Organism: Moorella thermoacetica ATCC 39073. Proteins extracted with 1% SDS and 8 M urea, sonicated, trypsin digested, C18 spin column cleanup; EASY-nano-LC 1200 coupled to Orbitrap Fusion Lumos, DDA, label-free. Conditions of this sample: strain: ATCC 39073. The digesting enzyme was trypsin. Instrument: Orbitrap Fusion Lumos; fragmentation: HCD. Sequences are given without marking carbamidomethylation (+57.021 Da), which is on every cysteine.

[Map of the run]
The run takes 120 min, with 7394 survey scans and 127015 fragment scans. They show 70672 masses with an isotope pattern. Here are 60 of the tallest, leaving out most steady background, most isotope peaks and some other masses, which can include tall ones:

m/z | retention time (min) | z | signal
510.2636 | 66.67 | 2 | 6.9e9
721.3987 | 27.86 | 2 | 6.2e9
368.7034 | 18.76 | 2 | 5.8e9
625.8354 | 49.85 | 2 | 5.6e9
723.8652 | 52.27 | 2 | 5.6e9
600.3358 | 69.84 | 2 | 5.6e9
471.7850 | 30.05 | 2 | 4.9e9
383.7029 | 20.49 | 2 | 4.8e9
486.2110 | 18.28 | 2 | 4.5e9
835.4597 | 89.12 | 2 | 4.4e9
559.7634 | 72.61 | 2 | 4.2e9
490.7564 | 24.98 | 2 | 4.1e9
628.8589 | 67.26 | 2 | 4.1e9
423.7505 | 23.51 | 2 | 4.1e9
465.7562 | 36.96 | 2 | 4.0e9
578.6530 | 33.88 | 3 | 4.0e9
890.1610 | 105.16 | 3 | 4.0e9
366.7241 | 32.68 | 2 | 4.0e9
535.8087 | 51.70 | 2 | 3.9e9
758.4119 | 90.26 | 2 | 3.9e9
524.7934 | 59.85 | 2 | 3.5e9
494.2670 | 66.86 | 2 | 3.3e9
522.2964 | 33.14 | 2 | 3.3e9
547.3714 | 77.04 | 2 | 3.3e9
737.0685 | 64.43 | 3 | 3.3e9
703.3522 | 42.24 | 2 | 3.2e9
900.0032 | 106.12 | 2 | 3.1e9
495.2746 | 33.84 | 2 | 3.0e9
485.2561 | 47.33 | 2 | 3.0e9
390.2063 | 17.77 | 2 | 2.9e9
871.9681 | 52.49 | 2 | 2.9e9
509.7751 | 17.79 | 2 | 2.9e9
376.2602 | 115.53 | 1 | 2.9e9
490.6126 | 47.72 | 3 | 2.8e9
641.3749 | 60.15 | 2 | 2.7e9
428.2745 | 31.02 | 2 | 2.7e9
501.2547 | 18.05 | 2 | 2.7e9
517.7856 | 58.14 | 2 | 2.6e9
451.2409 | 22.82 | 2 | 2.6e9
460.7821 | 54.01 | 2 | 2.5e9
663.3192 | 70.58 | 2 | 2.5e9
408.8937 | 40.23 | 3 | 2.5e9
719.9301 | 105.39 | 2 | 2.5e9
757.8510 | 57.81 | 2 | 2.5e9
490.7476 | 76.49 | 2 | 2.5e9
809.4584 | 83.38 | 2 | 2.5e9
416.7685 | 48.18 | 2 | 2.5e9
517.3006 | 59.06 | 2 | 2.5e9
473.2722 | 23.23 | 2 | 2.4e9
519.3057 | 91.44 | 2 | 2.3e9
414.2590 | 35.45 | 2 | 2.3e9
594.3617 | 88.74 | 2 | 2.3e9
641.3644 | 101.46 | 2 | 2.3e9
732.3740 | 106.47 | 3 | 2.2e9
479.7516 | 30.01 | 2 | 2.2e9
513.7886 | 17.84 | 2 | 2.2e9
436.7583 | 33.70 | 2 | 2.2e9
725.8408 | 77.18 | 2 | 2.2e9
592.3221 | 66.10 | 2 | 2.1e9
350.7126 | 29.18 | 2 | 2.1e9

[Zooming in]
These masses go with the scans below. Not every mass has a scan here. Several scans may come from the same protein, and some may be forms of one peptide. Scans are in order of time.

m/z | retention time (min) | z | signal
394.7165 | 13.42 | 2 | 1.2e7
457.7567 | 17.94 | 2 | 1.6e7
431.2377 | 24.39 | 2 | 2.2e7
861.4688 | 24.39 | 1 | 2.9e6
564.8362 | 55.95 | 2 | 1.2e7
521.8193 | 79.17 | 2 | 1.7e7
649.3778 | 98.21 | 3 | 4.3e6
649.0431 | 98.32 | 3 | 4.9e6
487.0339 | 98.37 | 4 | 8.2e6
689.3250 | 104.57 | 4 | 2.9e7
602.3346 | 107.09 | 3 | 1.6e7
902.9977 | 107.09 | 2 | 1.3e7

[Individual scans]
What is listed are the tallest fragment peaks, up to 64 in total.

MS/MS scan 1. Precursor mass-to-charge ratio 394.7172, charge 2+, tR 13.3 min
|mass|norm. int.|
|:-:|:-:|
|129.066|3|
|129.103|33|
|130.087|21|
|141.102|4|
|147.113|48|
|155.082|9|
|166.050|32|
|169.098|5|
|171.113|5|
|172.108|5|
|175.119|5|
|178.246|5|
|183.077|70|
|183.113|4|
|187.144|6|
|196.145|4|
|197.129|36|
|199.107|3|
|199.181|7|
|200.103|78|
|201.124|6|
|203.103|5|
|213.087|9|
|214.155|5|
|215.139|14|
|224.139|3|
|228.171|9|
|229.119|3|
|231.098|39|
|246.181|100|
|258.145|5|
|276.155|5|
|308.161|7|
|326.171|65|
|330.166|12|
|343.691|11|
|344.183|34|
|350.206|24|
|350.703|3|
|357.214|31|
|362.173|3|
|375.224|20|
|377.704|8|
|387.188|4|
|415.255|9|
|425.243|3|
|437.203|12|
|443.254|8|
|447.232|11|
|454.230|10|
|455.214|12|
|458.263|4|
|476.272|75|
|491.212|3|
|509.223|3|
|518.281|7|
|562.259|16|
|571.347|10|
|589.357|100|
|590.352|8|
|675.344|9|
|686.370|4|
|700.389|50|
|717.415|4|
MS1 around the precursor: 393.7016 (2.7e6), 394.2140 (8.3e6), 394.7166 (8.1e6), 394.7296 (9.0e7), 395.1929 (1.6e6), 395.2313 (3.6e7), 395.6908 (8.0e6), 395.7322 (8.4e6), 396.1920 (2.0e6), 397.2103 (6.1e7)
Putative peptide: TPALEEK selected as M+1
How sure: likely
Other contenders: none in contention
From: DUF445 domain-containing protein (Moth_1760, Q2RHM8), if the peptide is right
Fragment assignments: y1 at 147.113, y2 at 276.155, y4 at 518.281, y6 at 686.370, y6^2 at 343.691, b2 at 199.107, y1-H2O at 129.103, y1-NH3 at 130.087, y2-H2O at 258.145, y3-H2O at 387.188, a2 at 171.113

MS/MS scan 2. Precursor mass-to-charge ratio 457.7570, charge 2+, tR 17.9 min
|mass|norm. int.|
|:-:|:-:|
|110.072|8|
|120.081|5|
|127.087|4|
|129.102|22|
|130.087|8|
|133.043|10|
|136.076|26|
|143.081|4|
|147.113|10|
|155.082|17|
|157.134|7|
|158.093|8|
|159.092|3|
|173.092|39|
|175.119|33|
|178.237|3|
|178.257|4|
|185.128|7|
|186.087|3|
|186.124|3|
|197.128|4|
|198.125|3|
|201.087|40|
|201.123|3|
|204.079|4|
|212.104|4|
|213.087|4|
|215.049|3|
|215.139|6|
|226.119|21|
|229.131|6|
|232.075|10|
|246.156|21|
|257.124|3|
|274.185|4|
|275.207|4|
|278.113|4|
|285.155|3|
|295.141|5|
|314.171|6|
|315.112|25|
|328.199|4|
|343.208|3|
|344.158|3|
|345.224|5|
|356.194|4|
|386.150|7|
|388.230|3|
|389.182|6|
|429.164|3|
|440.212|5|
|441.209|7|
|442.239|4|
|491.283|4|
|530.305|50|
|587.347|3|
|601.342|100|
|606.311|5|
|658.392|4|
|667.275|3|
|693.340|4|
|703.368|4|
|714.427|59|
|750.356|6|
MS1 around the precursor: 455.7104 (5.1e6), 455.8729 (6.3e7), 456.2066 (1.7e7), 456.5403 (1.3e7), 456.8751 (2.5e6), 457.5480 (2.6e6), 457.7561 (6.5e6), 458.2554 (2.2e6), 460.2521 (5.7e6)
Putative peptide: AEIAANVAR
How sure: confident
Other contenders: none in contention
From: DUF445 domain-containing protein (Moth_1760, Q2RHM8)
Fragment assignments: y1 at 175.119, y2 at 246.156, y3 at 345.224, y5 at 530.305, y6 at 601.342, y7 at 714.427, b2 at 201.087, b3 at 314.171, y1-NH3 at 158.093, y2-NH3 at 229.131, y3-NH3 at 328.199, y4-NH3 at 442.239, a2 at 173.092, int AA at 143.081, int IA-CO at 157.134, int IA at 185.128, int AN at 186.087, int AAN at 257.124, int ANV at 285.155, int AANV at 356.194

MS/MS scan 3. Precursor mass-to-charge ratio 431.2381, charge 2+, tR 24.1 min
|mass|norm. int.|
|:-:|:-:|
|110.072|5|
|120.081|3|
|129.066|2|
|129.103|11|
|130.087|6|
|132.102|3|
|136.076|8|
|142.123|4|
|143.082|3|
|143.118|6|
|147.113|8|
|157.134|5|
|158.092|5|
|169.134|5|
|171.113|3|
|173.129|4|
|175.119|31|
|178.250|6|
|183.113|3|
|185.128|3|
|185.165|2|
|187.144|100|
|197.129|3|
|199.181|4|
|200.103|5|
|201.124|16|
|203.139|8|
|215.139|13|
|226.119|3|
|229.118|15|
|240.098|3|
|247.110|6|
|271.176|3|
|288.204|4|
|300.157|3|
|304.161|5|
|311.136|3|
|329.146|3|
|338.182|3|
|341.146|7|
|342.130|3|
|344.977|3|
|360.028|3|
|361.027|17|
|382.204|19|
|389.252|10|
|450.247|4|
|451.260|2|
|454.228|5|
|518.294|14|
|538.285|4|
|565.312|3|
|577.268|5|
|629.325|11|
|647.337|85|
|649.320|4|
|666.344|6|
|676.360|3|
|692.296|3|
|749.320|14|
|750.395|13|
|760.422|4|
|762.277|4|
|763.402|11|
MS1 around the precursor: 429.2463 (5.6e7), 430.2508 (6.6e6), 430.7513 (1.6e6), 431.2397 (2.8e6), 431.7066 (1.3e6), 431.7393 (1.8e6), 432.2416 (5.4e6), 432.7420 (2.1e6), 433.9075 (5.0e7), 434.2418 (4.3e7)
Putative peptide: TIEETLR
How sure: confident
Other contenders: none in contention
From: DUF445 domain-containing protein (Moth_1760, Q2RHM8)
Fragment assignments: y1 at 175.119, y2 at 288.204, y3 at 389.252, y4 at 518.294, y5 at 647.337, y6 at 760.422, b2 at 215.139, y1-NH3 at 158.092, y2-NH3 at 271.176, y5-H2O at 629.325, b2-H2O at 197.129, a2 at 187.144

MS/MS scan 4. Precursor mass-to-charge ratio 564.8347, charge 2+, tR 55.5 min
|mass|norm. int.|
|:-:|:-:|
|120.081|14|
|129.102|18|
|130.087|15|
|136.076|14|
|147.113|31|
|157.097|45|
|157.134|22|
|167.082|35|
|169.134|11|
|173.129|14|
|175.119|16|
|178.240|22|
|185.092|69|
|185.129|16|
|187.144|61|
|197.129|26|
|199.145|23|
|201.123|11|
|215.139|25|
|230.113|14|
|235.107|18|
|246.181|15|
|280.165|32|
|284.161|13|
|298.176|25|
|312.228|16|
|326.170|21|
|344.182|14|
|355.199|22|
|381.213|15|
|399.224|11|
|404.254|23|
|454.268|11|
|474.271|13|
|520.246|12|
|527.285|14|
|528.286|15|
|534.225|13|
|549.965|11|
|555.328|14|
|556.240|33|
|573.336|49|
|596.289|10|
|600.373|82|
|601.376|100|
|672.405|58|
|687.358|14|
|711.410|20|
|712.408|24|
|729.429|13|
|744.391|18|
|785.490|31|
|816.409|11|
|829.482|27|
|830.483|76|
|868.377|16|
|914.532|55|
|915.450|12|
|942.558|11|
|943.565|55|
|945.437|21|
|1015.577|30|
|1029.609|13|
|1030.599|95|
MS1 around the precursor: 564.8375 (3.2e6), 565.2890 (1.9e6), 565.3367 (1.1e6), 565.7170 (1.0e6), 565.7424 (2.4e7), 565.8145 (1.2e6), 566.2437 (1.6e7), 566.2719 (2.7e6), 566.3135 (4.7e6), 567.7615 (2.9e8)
Putative peptide: ITELVVEVAR
How sure: confident
Other contenders: none in contention
From: DUF445 domain-containing protein (Moth_1760, Q2RHM8)
Fragment assignments: y1 at 175.119, y4 at 474.271, y5 at 573.336, y6 at 672.405, y7 at 785.490, y8 at 914.532, y9 at 1015.577, b2 at 215.139, b3 at 344.182, y5-H2O at 555.328, b2-H2O at 197.129, b3-H2O at 326.170, a2 at 187.144, int LVV at 312.228, int VEVA at 399.224

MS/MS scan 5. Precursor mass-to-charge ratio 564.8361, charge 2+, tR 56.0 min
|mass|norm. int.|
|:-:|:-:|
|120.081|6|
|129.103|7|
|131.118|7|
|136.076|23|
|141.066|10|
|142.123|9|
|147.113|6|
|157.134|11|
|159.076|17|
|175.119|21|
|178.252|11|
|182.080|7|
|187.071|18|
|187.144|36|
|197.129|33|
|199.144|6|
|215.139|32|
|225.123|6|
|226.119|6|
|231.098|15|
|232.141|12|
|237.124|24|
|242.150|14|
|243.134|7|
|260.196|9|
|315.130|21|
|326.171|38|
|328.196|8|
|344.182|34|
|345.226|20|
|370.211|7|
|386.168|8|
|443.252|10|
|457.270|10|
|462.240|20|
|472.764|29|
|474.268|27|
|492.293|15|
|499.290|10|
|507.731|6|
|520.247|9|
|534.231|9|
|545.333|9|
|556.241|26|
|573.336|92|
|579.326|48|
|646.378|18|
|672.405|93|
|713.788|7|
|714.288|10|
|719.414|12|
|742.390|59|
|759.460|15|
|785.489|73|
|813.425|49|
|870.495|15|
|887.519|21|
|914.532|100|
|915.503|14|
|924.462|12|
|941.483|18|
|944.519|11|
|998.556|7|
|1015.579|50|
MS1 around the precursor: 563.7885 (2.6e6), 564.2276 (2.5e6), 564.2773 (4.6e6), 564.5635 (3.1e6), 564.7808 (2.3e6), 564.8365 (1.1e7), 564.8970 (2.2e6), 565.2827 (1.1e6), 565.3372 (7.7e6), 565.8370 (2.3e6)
Same precursor as scan 4. The peaks in common include that scan's b3, y1, y4, y5, y6, y7, y8 and y9.
Putative peptide: ITELVVEVAR
How sure: confident
Other contenders: none in contention
From: DUF445 domain-containing protein (Moth_1760, Q2RHM8)
Fragment assignments: y1 at 175.119, y3 at 345.226, y4 at 474.268, y5 at 573.336, y6 at 672.405, y7 at 785.489, y8 at 914.532, y9 at 1015.579, b2 at 215.139, b3 at 344.182, b4 at 457.270, y3-NH3 at 328.196, y9-NH3 at 998.556, y9-H2O^2 at 499.290, b2-H2O at 197.129, b3-H2O at 326.171, a2 at 187.144, int VV at 199.144, int EL-H2O at 225.123, int TE at 231.098, int EL at 243.134, int TELV at 443.252
Likely also present: GEQAYSFLGR [z=2] - b2 at 187.071, y2 at 232.141, b3 at 315.130, b4 at 386.168, y4 at 492.293, y5 at 579.326, y6 at 742.390, y7 at 813.425, y8 at 941.483

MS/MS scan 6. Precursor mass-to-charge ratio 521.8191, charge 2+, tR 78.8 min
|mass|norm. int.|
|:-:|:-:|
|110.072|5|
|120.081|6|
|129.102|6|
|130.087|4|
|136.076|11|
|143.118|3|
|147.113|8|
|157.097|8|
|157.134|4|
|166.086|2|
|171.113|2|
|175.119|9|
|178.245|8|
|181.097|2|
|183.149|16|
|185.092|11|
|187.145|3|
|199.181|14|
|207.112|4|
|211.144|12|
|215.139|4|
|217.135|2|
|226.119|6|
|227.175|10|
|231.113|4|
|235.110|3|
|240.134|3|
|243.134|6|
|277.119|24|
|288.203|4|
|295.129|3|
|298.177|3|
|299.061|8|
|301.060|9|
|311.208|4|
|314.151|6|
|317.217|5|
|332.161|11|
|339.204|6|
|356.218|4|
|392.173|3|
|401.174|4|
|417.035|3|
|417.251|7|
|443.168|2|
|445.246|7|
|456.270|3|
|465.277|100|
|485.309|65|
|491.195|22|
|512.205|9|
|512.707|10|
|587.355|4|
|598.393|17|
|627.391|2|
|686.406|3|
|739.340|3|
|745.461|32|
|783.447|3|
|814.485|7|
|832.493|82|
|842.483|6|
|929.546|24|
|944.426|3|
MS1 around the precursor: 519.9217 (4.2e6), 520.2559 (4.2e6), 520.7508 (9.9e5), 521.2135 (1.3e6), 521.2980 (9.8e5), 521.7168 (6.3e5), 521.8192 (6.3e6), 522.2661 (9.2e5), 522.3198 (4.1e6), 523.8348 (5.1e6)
Putative peptide: LPSFIPAGLK
How sure: confident
Other contenders: none in contention
From: DUF445 domain-containing protein (Moth_1760, Q2RHM8)
Fragment assignments: y1 at 147.113, y3 at 317.217, y5 at 485.309, y6 at 598.393, y7 at 745.461, y8 at 832.493, y9 at 929.546, y9^2 at 465.277, b2 at 211.144, b3 at 298.177, b4 at 445.246, b8 at 783.447, y1-H2O at 129.102, y1-NH3 at 130.087, y8-H2O at 814.485, y9-H2O^2 at 456.270, a2 at 183.149, a4 at 417.251, int GL-CO at 143.118, int PS-CO at 157.097, int GL at 171.113, int PS at 185.092, int SF-CO at 207.112, int PAG at 226.119, int SF at 235.110, int PSF-H2O at 314.151, int PSF at 332.161, int IPAG at 339.204, imm F at 120.081

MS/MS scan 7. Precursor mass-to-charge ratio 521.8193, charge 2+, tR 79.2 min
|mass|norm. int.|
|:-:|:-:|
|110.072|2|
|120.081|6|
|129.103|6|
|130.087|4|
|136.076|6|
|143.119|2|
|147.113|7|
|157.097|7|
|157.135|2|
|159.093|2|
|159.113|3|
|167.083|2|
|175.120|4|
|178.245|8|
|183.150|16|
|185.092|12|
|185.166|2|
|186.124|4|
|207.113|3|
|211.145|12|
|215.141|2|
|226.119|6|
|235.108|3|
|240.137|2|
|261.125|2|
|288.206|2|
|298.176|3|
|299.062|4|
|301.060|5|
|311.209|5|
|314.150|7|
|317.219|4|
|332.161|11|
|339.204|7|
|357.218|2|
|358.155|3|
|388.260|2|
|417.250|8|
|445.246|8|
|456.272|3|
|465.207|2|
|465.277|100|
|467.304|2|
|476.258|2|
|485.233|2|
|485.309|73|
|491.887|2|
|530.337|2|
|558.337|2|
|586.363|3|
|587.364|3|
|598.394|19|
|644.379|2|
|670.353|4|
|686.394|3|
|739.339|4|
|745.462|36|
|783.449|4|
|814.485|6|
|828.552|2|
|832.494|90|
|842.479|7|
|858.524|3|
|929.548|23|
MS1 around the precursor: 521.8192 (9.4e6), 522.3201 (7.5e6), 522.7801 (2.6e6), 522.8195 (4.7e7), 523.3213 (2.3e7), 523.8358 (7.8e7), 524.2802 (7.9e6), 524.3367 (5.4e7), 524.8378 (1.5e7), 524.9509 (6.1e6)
Same precursor as scan 6 and at about the same time. The peaks in common include scan 6's y1, y3, y5, y6, y7, y8, y9 and y9^2.
Putative peptide: LPSFIPAGLK
How sure: confident
Other contenders: none in contention
From: DUF445 domain-containing protein (Moth_1760, Q2RHM8)
Fragment assignments: y1 at 147.113, y3 at 317.219, y4 at 388.260, y5 at 485.309, y6 at 598.394, y7 at 745.462, y8 at 832.494, y9 at 929.548, y9^2 at 465.277, b2 at 211.145, b3 at 298.176, b4 at 445.246, b8 at 783.449, y1-H2O at 129.103, y1-NH3 at 130.087, y8-H2O at 814.485, y9-H2O^2 at 456.272, a2 at 183.150, a4 at 417.250, int PS-CO at 157.097, int PS-H2O at 167.083, int PS at 185.092, int SF-CO at 207.113, int PAG at 226.119, int SF at 235.108, int PSF-H2O at 314.150, int PSF at 332.161, int IPAG at 339.204, imm F at 120.081

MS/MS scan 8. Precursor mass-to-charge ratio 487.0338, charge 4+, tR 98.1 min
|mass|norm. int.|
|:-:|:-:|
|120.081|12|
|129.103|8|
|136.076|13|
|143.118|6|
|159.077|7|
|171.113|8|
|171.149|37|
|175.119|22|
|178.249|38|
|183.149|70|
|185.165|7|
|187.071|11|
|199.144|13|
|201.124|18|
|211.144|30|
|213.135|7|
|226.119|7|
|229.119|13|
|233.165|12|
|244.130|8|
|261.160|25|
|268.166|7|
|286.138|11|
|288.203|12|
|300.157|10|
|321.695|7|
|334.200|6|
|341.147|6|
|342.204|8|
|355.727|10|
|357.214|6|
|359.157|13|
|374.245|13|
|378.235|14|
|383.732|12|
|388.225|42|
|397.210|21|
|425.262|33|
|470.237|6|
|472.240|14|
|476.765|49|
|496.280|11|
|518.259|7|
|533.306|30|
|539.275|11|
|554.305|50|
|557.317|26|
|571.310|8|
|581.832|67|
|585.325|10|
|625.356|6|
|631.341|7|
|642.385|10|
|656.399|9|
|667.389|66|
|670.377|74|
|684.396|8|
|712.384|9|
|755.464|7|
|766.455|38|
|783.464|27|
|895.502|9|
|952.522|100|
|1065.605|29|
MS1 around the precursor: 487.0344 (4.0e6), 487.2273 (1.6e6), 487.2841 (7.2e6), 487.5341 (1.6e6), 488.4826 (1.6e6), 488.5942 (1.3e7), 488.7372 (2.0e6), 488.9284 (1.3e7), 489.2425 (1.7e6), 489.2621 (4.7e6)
Putative peptide: VVDKDLLPLGEVLEHLR
How sure: confident
Other contenders: none in contention
From: DUF445 domain-containing protein (Moth_1760, Q2RHM8)
Fragment assignments: y1 at 175.119, y2 at 288.203, y3 at 425.262, y3^2 at 213.135, y4 at 554.305, y5 at 667.389, y5^2 at 334.200, y6 at 766.455, y6^2 at 383.732, y7 at 895.502, y8 at 952.522, y8^2 at 476.765, y9 at 1065.605, y9^2 at 533.306, y10^2 at 581.832, y10^3 at 388.225, b2 at 199.144, b6 at 670.377, b7 at 783.464, a2 at 171.149, a6 at 642.385, a7 at 755.464, int LG-CO at 143.118, int GE-CO at 159.077, int LG at 171.113, int LP-CO at 183.149, int GE at 187.071, int DL-CO at 201.124, int LP at 211.144, int DL at 229.119, int DK at 244.130, int PLG at 268.166, int GEV at 286.138, int LGE at 300.157, int DLL at 342.204, int KDL at 357.214, int DKD at 359.157, int PLGE at 397.210, int DKDL at 472.240, int PLGEV at 496.280

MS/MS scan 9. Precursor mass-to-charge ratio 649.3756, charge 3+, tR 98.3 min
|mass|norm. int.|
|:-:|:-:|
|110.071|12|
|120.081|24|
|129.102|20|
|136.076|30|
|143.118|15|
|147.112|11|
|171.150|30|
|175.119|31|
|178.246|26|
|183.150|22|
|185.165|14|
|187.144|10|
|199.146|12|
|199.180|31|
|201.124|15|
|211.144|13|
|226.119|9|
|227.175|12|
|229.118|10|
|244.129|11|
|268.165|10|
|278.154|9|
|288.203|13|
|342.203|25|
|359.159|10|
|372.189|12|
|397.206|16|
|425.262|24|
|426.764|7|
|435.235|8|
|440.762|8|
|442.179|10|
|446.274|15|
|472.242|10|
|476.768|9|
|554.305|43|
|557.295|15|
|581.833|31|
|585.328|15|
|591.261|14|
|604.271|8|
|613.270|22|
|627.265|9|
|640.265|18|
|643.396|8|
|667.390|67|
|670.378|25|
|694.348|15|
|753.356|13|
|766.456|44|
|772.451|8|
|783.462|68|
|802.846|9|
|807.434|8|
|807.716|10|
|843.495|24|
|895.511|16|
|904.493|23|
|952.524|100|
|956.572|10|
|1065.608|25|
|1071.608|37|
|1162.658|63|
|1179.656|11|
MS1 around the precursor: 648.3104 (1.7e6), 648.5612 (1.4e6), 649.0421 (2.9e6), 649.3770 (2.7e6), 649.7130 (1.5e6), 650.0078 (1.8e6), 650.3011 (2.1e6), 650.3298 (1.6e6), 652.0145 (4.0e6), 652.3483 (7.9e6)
Putative peptide: VVDKDLLPLGEVLEHLR selected as M+1
How sure: confident
Other contenders: none in contention
From: DUF445 domain-containing protein (Moth_1760, Q2RHM8)
Fragment assignments: y1 at 175.119, y2 at 288.203, y3 at 425.262, y4 at 554.305, y5 at 667.390, y6 at 766.456, y8 at 952.524, y8^2 at 476.768, y9 at 1065.608, y10 at 1162.658, y10^2 at 581.833, b2 at 199.146, b5 at 557.295, b6 at 670.378, b7 at 783.462, b8^2 at 440.762, b11 at 1179.656, a2 at 171.150, int LP-CO at 183.150, int LL-CO at 199.180, int DL-CO at 201.124, int LP at 211.144, int LL at 227.175, int DL at 229.118, int DK at 244.129, int PLG at 268.165, int DLL at 342.203, int DKD at 359.159, int PLGE at 397.206, int DKDL at 472.242, imm H at 110.071

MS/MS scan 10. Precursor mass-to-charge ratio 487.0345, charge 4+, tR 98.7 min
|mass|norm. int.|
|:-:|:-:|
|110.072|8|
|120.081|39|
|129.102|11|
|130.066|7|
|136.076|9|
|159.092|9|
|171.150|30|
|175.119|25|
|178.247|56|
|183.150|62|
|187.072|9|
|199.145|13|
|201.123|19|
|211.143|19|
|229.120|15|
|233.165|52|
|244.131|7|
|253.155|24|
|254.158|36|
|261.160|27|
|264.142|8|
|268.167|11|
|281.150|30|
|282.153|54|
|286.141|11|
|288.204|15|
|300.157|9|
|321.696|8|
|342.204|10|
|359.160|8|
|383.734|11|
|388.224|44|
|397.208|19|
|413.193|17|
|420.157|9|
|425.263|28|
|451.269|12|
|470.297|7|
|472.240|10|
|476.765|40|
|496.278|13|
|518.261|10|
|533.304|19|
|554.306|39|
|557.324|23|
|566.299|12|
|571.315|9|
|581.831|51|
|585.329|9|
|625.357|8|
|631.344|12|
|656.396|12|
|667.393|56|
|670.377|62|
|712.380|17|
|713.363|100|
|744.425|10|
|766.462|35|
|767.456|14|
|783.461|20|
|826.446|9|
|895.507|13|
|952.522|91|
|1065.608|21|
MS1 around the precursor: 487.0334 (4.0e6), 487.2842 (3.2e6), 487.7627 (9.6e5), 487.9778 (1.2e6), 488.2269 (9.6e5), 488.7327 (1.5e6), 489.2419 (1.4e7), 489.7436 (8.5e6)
The same precursor as scan 8. Shared peaks include scan 8's y6^2, y7, y8, y8^2, y9, y9^2, y10^2 and y10^3.
Putative peptide: VVDKDLLPLGEVLEHLR
How sure: confident
Other contenders: none in contention
From: DUF445 domain-containing protein (Moth_1760, Q2RHM8)
Fragment assignments: y1 at 175.119, y2 at 288.204, y3 at 425.263, y4 at 554.306, y5 at 667.393, y6 at 766.462, y6^2 at 383.734, y7 at 895.507, y8 at 952.522, y8^2 at 476.765, y9 at 1065.608, y9^2 at 533.304, y10^2 at 581.831, y10^3 at 388.224, b2 at 199.145, b6 at 670.377, b7 at 783.461, a2 at 171.150, int LP-CO at 183.150, int GE at 187.072, int DL-CO at 201.123, int LP at 211.143, int DL at 229.120, int DK at 244.131, int PLG at 268.167, int GEV at 286.141, int LGE at 300.157, int DLL at 342.204, int PLGE at 397.208, int KDLL at 470.297, int DKDL at 472.240, int PLGEV at 496.278, imm H at 110.072

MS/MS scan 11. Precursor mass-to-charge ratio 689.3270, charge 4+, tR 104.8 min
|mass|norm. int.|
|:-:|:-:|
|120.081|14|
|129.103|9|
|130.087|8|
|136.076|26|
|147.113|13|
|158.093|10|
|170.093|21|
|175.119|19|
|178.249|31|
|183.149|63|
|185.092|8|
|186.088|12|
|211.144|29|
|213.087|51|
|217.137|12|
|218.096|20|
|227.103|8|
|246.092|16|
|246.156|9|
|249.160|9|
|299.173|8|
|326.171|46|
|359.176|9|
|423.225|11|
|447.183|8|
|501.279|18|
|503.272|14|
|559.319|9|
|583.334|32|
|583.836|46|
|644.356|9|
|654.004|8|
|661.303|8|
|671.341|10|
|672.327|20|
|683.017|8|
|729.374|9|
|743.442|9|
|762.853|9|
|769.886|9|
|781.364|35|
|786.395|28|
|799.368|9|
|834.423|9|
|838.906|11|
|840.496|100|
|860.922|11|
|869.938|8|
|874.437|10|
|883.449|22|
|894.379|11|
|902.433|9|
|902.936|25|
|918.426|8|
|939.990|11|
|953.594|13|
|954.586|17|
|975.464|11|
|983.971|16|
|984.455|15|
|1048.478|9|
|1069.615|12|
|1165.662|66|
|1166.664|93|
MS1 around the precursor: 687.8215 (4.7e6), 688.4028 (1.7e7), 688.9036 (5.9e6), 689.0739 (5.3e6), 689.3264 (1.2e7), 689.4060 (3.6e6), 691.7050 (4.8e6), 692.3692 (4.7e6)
Putative peptide: unassigned

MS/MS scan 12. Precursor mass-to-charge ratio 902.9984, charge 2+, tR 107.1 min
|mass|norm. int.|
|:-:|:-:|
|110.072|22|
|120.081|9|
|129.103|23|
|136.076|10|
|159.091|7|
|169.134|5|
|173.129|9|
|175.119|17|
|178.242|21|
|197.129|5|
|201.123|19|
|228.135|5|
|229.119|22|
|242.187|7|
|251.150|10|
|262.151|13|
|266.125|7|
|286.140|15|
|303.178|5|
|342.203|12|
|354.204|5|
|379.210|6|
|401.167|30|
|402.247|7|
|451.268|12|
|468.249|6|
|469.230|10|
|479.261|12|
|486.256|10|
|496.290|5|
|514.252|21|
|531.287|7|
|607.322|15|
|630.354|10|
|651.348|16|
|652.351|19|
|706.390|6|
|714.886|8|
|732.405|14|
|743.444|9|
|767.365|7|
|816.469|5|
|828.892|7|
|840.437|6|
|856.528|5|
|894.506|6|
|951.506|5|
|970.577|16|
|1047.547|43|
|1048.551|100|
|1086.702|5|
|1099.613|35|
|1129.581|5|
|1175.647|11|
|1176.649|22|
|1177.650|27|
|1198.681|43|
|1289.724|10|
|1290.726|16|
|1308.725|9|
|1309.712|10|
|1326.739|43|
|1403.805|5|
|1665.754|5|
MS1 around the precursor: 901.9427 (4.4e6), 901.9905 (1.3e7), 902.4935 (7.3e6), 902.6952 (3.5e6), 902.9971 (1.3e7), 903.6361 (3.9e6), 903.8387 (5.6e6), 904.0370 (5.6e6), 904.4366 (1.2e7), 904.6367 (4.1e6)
Putative peptide: LDLHQVENLIVEVAGR
How sure: confident
Other contenders: none in contention
From: DUF445 domain-containing protein (Moth_1760, Q2RHM8)
Fragment assignments: y1 at 175.119, y3 at 303.178, y4 at 402.247, y5 at 531.287, y6 at 630.354, y7 at 743.444, y8 at 856.528, y9 at 970.577, y10 at 1099.613, y11 at 1198.681, y12 at 1326.739, y13^2 at 732.405, b2 at 229.119, b3 at 342.203, b4 at 479.261, b5 at 607.322, b6 at 706.390, b10 at 1175.647, y12-H2O at 1308.725, y12-NH3 at 1309.712, a2 at 201.123, a4 at 451.268, int QV at 228.135, int LH at 251.150, int HQ at 266.125, int LHQ at 379.210, imm H at 110.072

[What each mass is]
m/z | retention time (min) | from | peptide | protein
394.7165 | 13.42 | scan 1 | TPALEEK selected as M+1 (uncertain) | DUF445 domain-containing protein (Q2RHM8), if the peptide is right
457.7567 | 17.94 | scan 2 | AEIAANVAR | DUF445 domain-containing protein (Q2RHM8)
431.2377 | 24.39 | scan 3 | TIEETLR | DUF445 domain-containing protein (Q2RHM8)
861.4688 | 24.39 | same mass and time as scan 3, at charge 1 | TIEETLR | DUF445 domain-containing protein (Q2RHM8)
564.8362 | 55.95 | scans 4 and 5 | ITELVVEVAR | DUF445 domain-containing protein (Q2RHM8)
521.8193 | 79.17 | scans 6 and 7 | LPSFIPAGLK | DUF445 domain-containing protein (Q2RHM8)
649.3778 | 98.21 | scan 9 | VVDKDLLPLGEVLEHLR selected as M+1 | DUF445 domain-containing protein (Q2RHM8)
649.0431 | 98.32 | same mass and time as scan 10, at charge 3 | VVDKDLLPLGEVLEHLR | DUF445 domain-containing protein (Q2RHM8)
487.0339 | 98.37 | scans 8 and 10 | VVDKDLLPLGEVLEHLR | DUF445 domain-containing protein (Q2RHM8)
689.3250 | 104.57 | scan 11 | no label | -
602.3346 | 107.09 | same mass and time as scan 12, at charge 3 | LDLHQVENLIVEVAGR | DUF445 domain-containing protein (Q2RHM8)
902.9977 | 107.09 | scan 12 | LDLHQVENLIVEVAGR | DUF445 domain-containing protein (Q2RHM8)

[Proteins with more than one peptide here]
- Scans 2, 3, 4, 5, 6, 7, 8, 9, 10 and 12: 6 peptides of DUF445 domain-containing protein (Moth_1760, Q2RHM8). These scans cover residues 52-77, 85-94, 101-110, 116-122 and 156-171 of its 197 residues. Scan 1 may belong here too.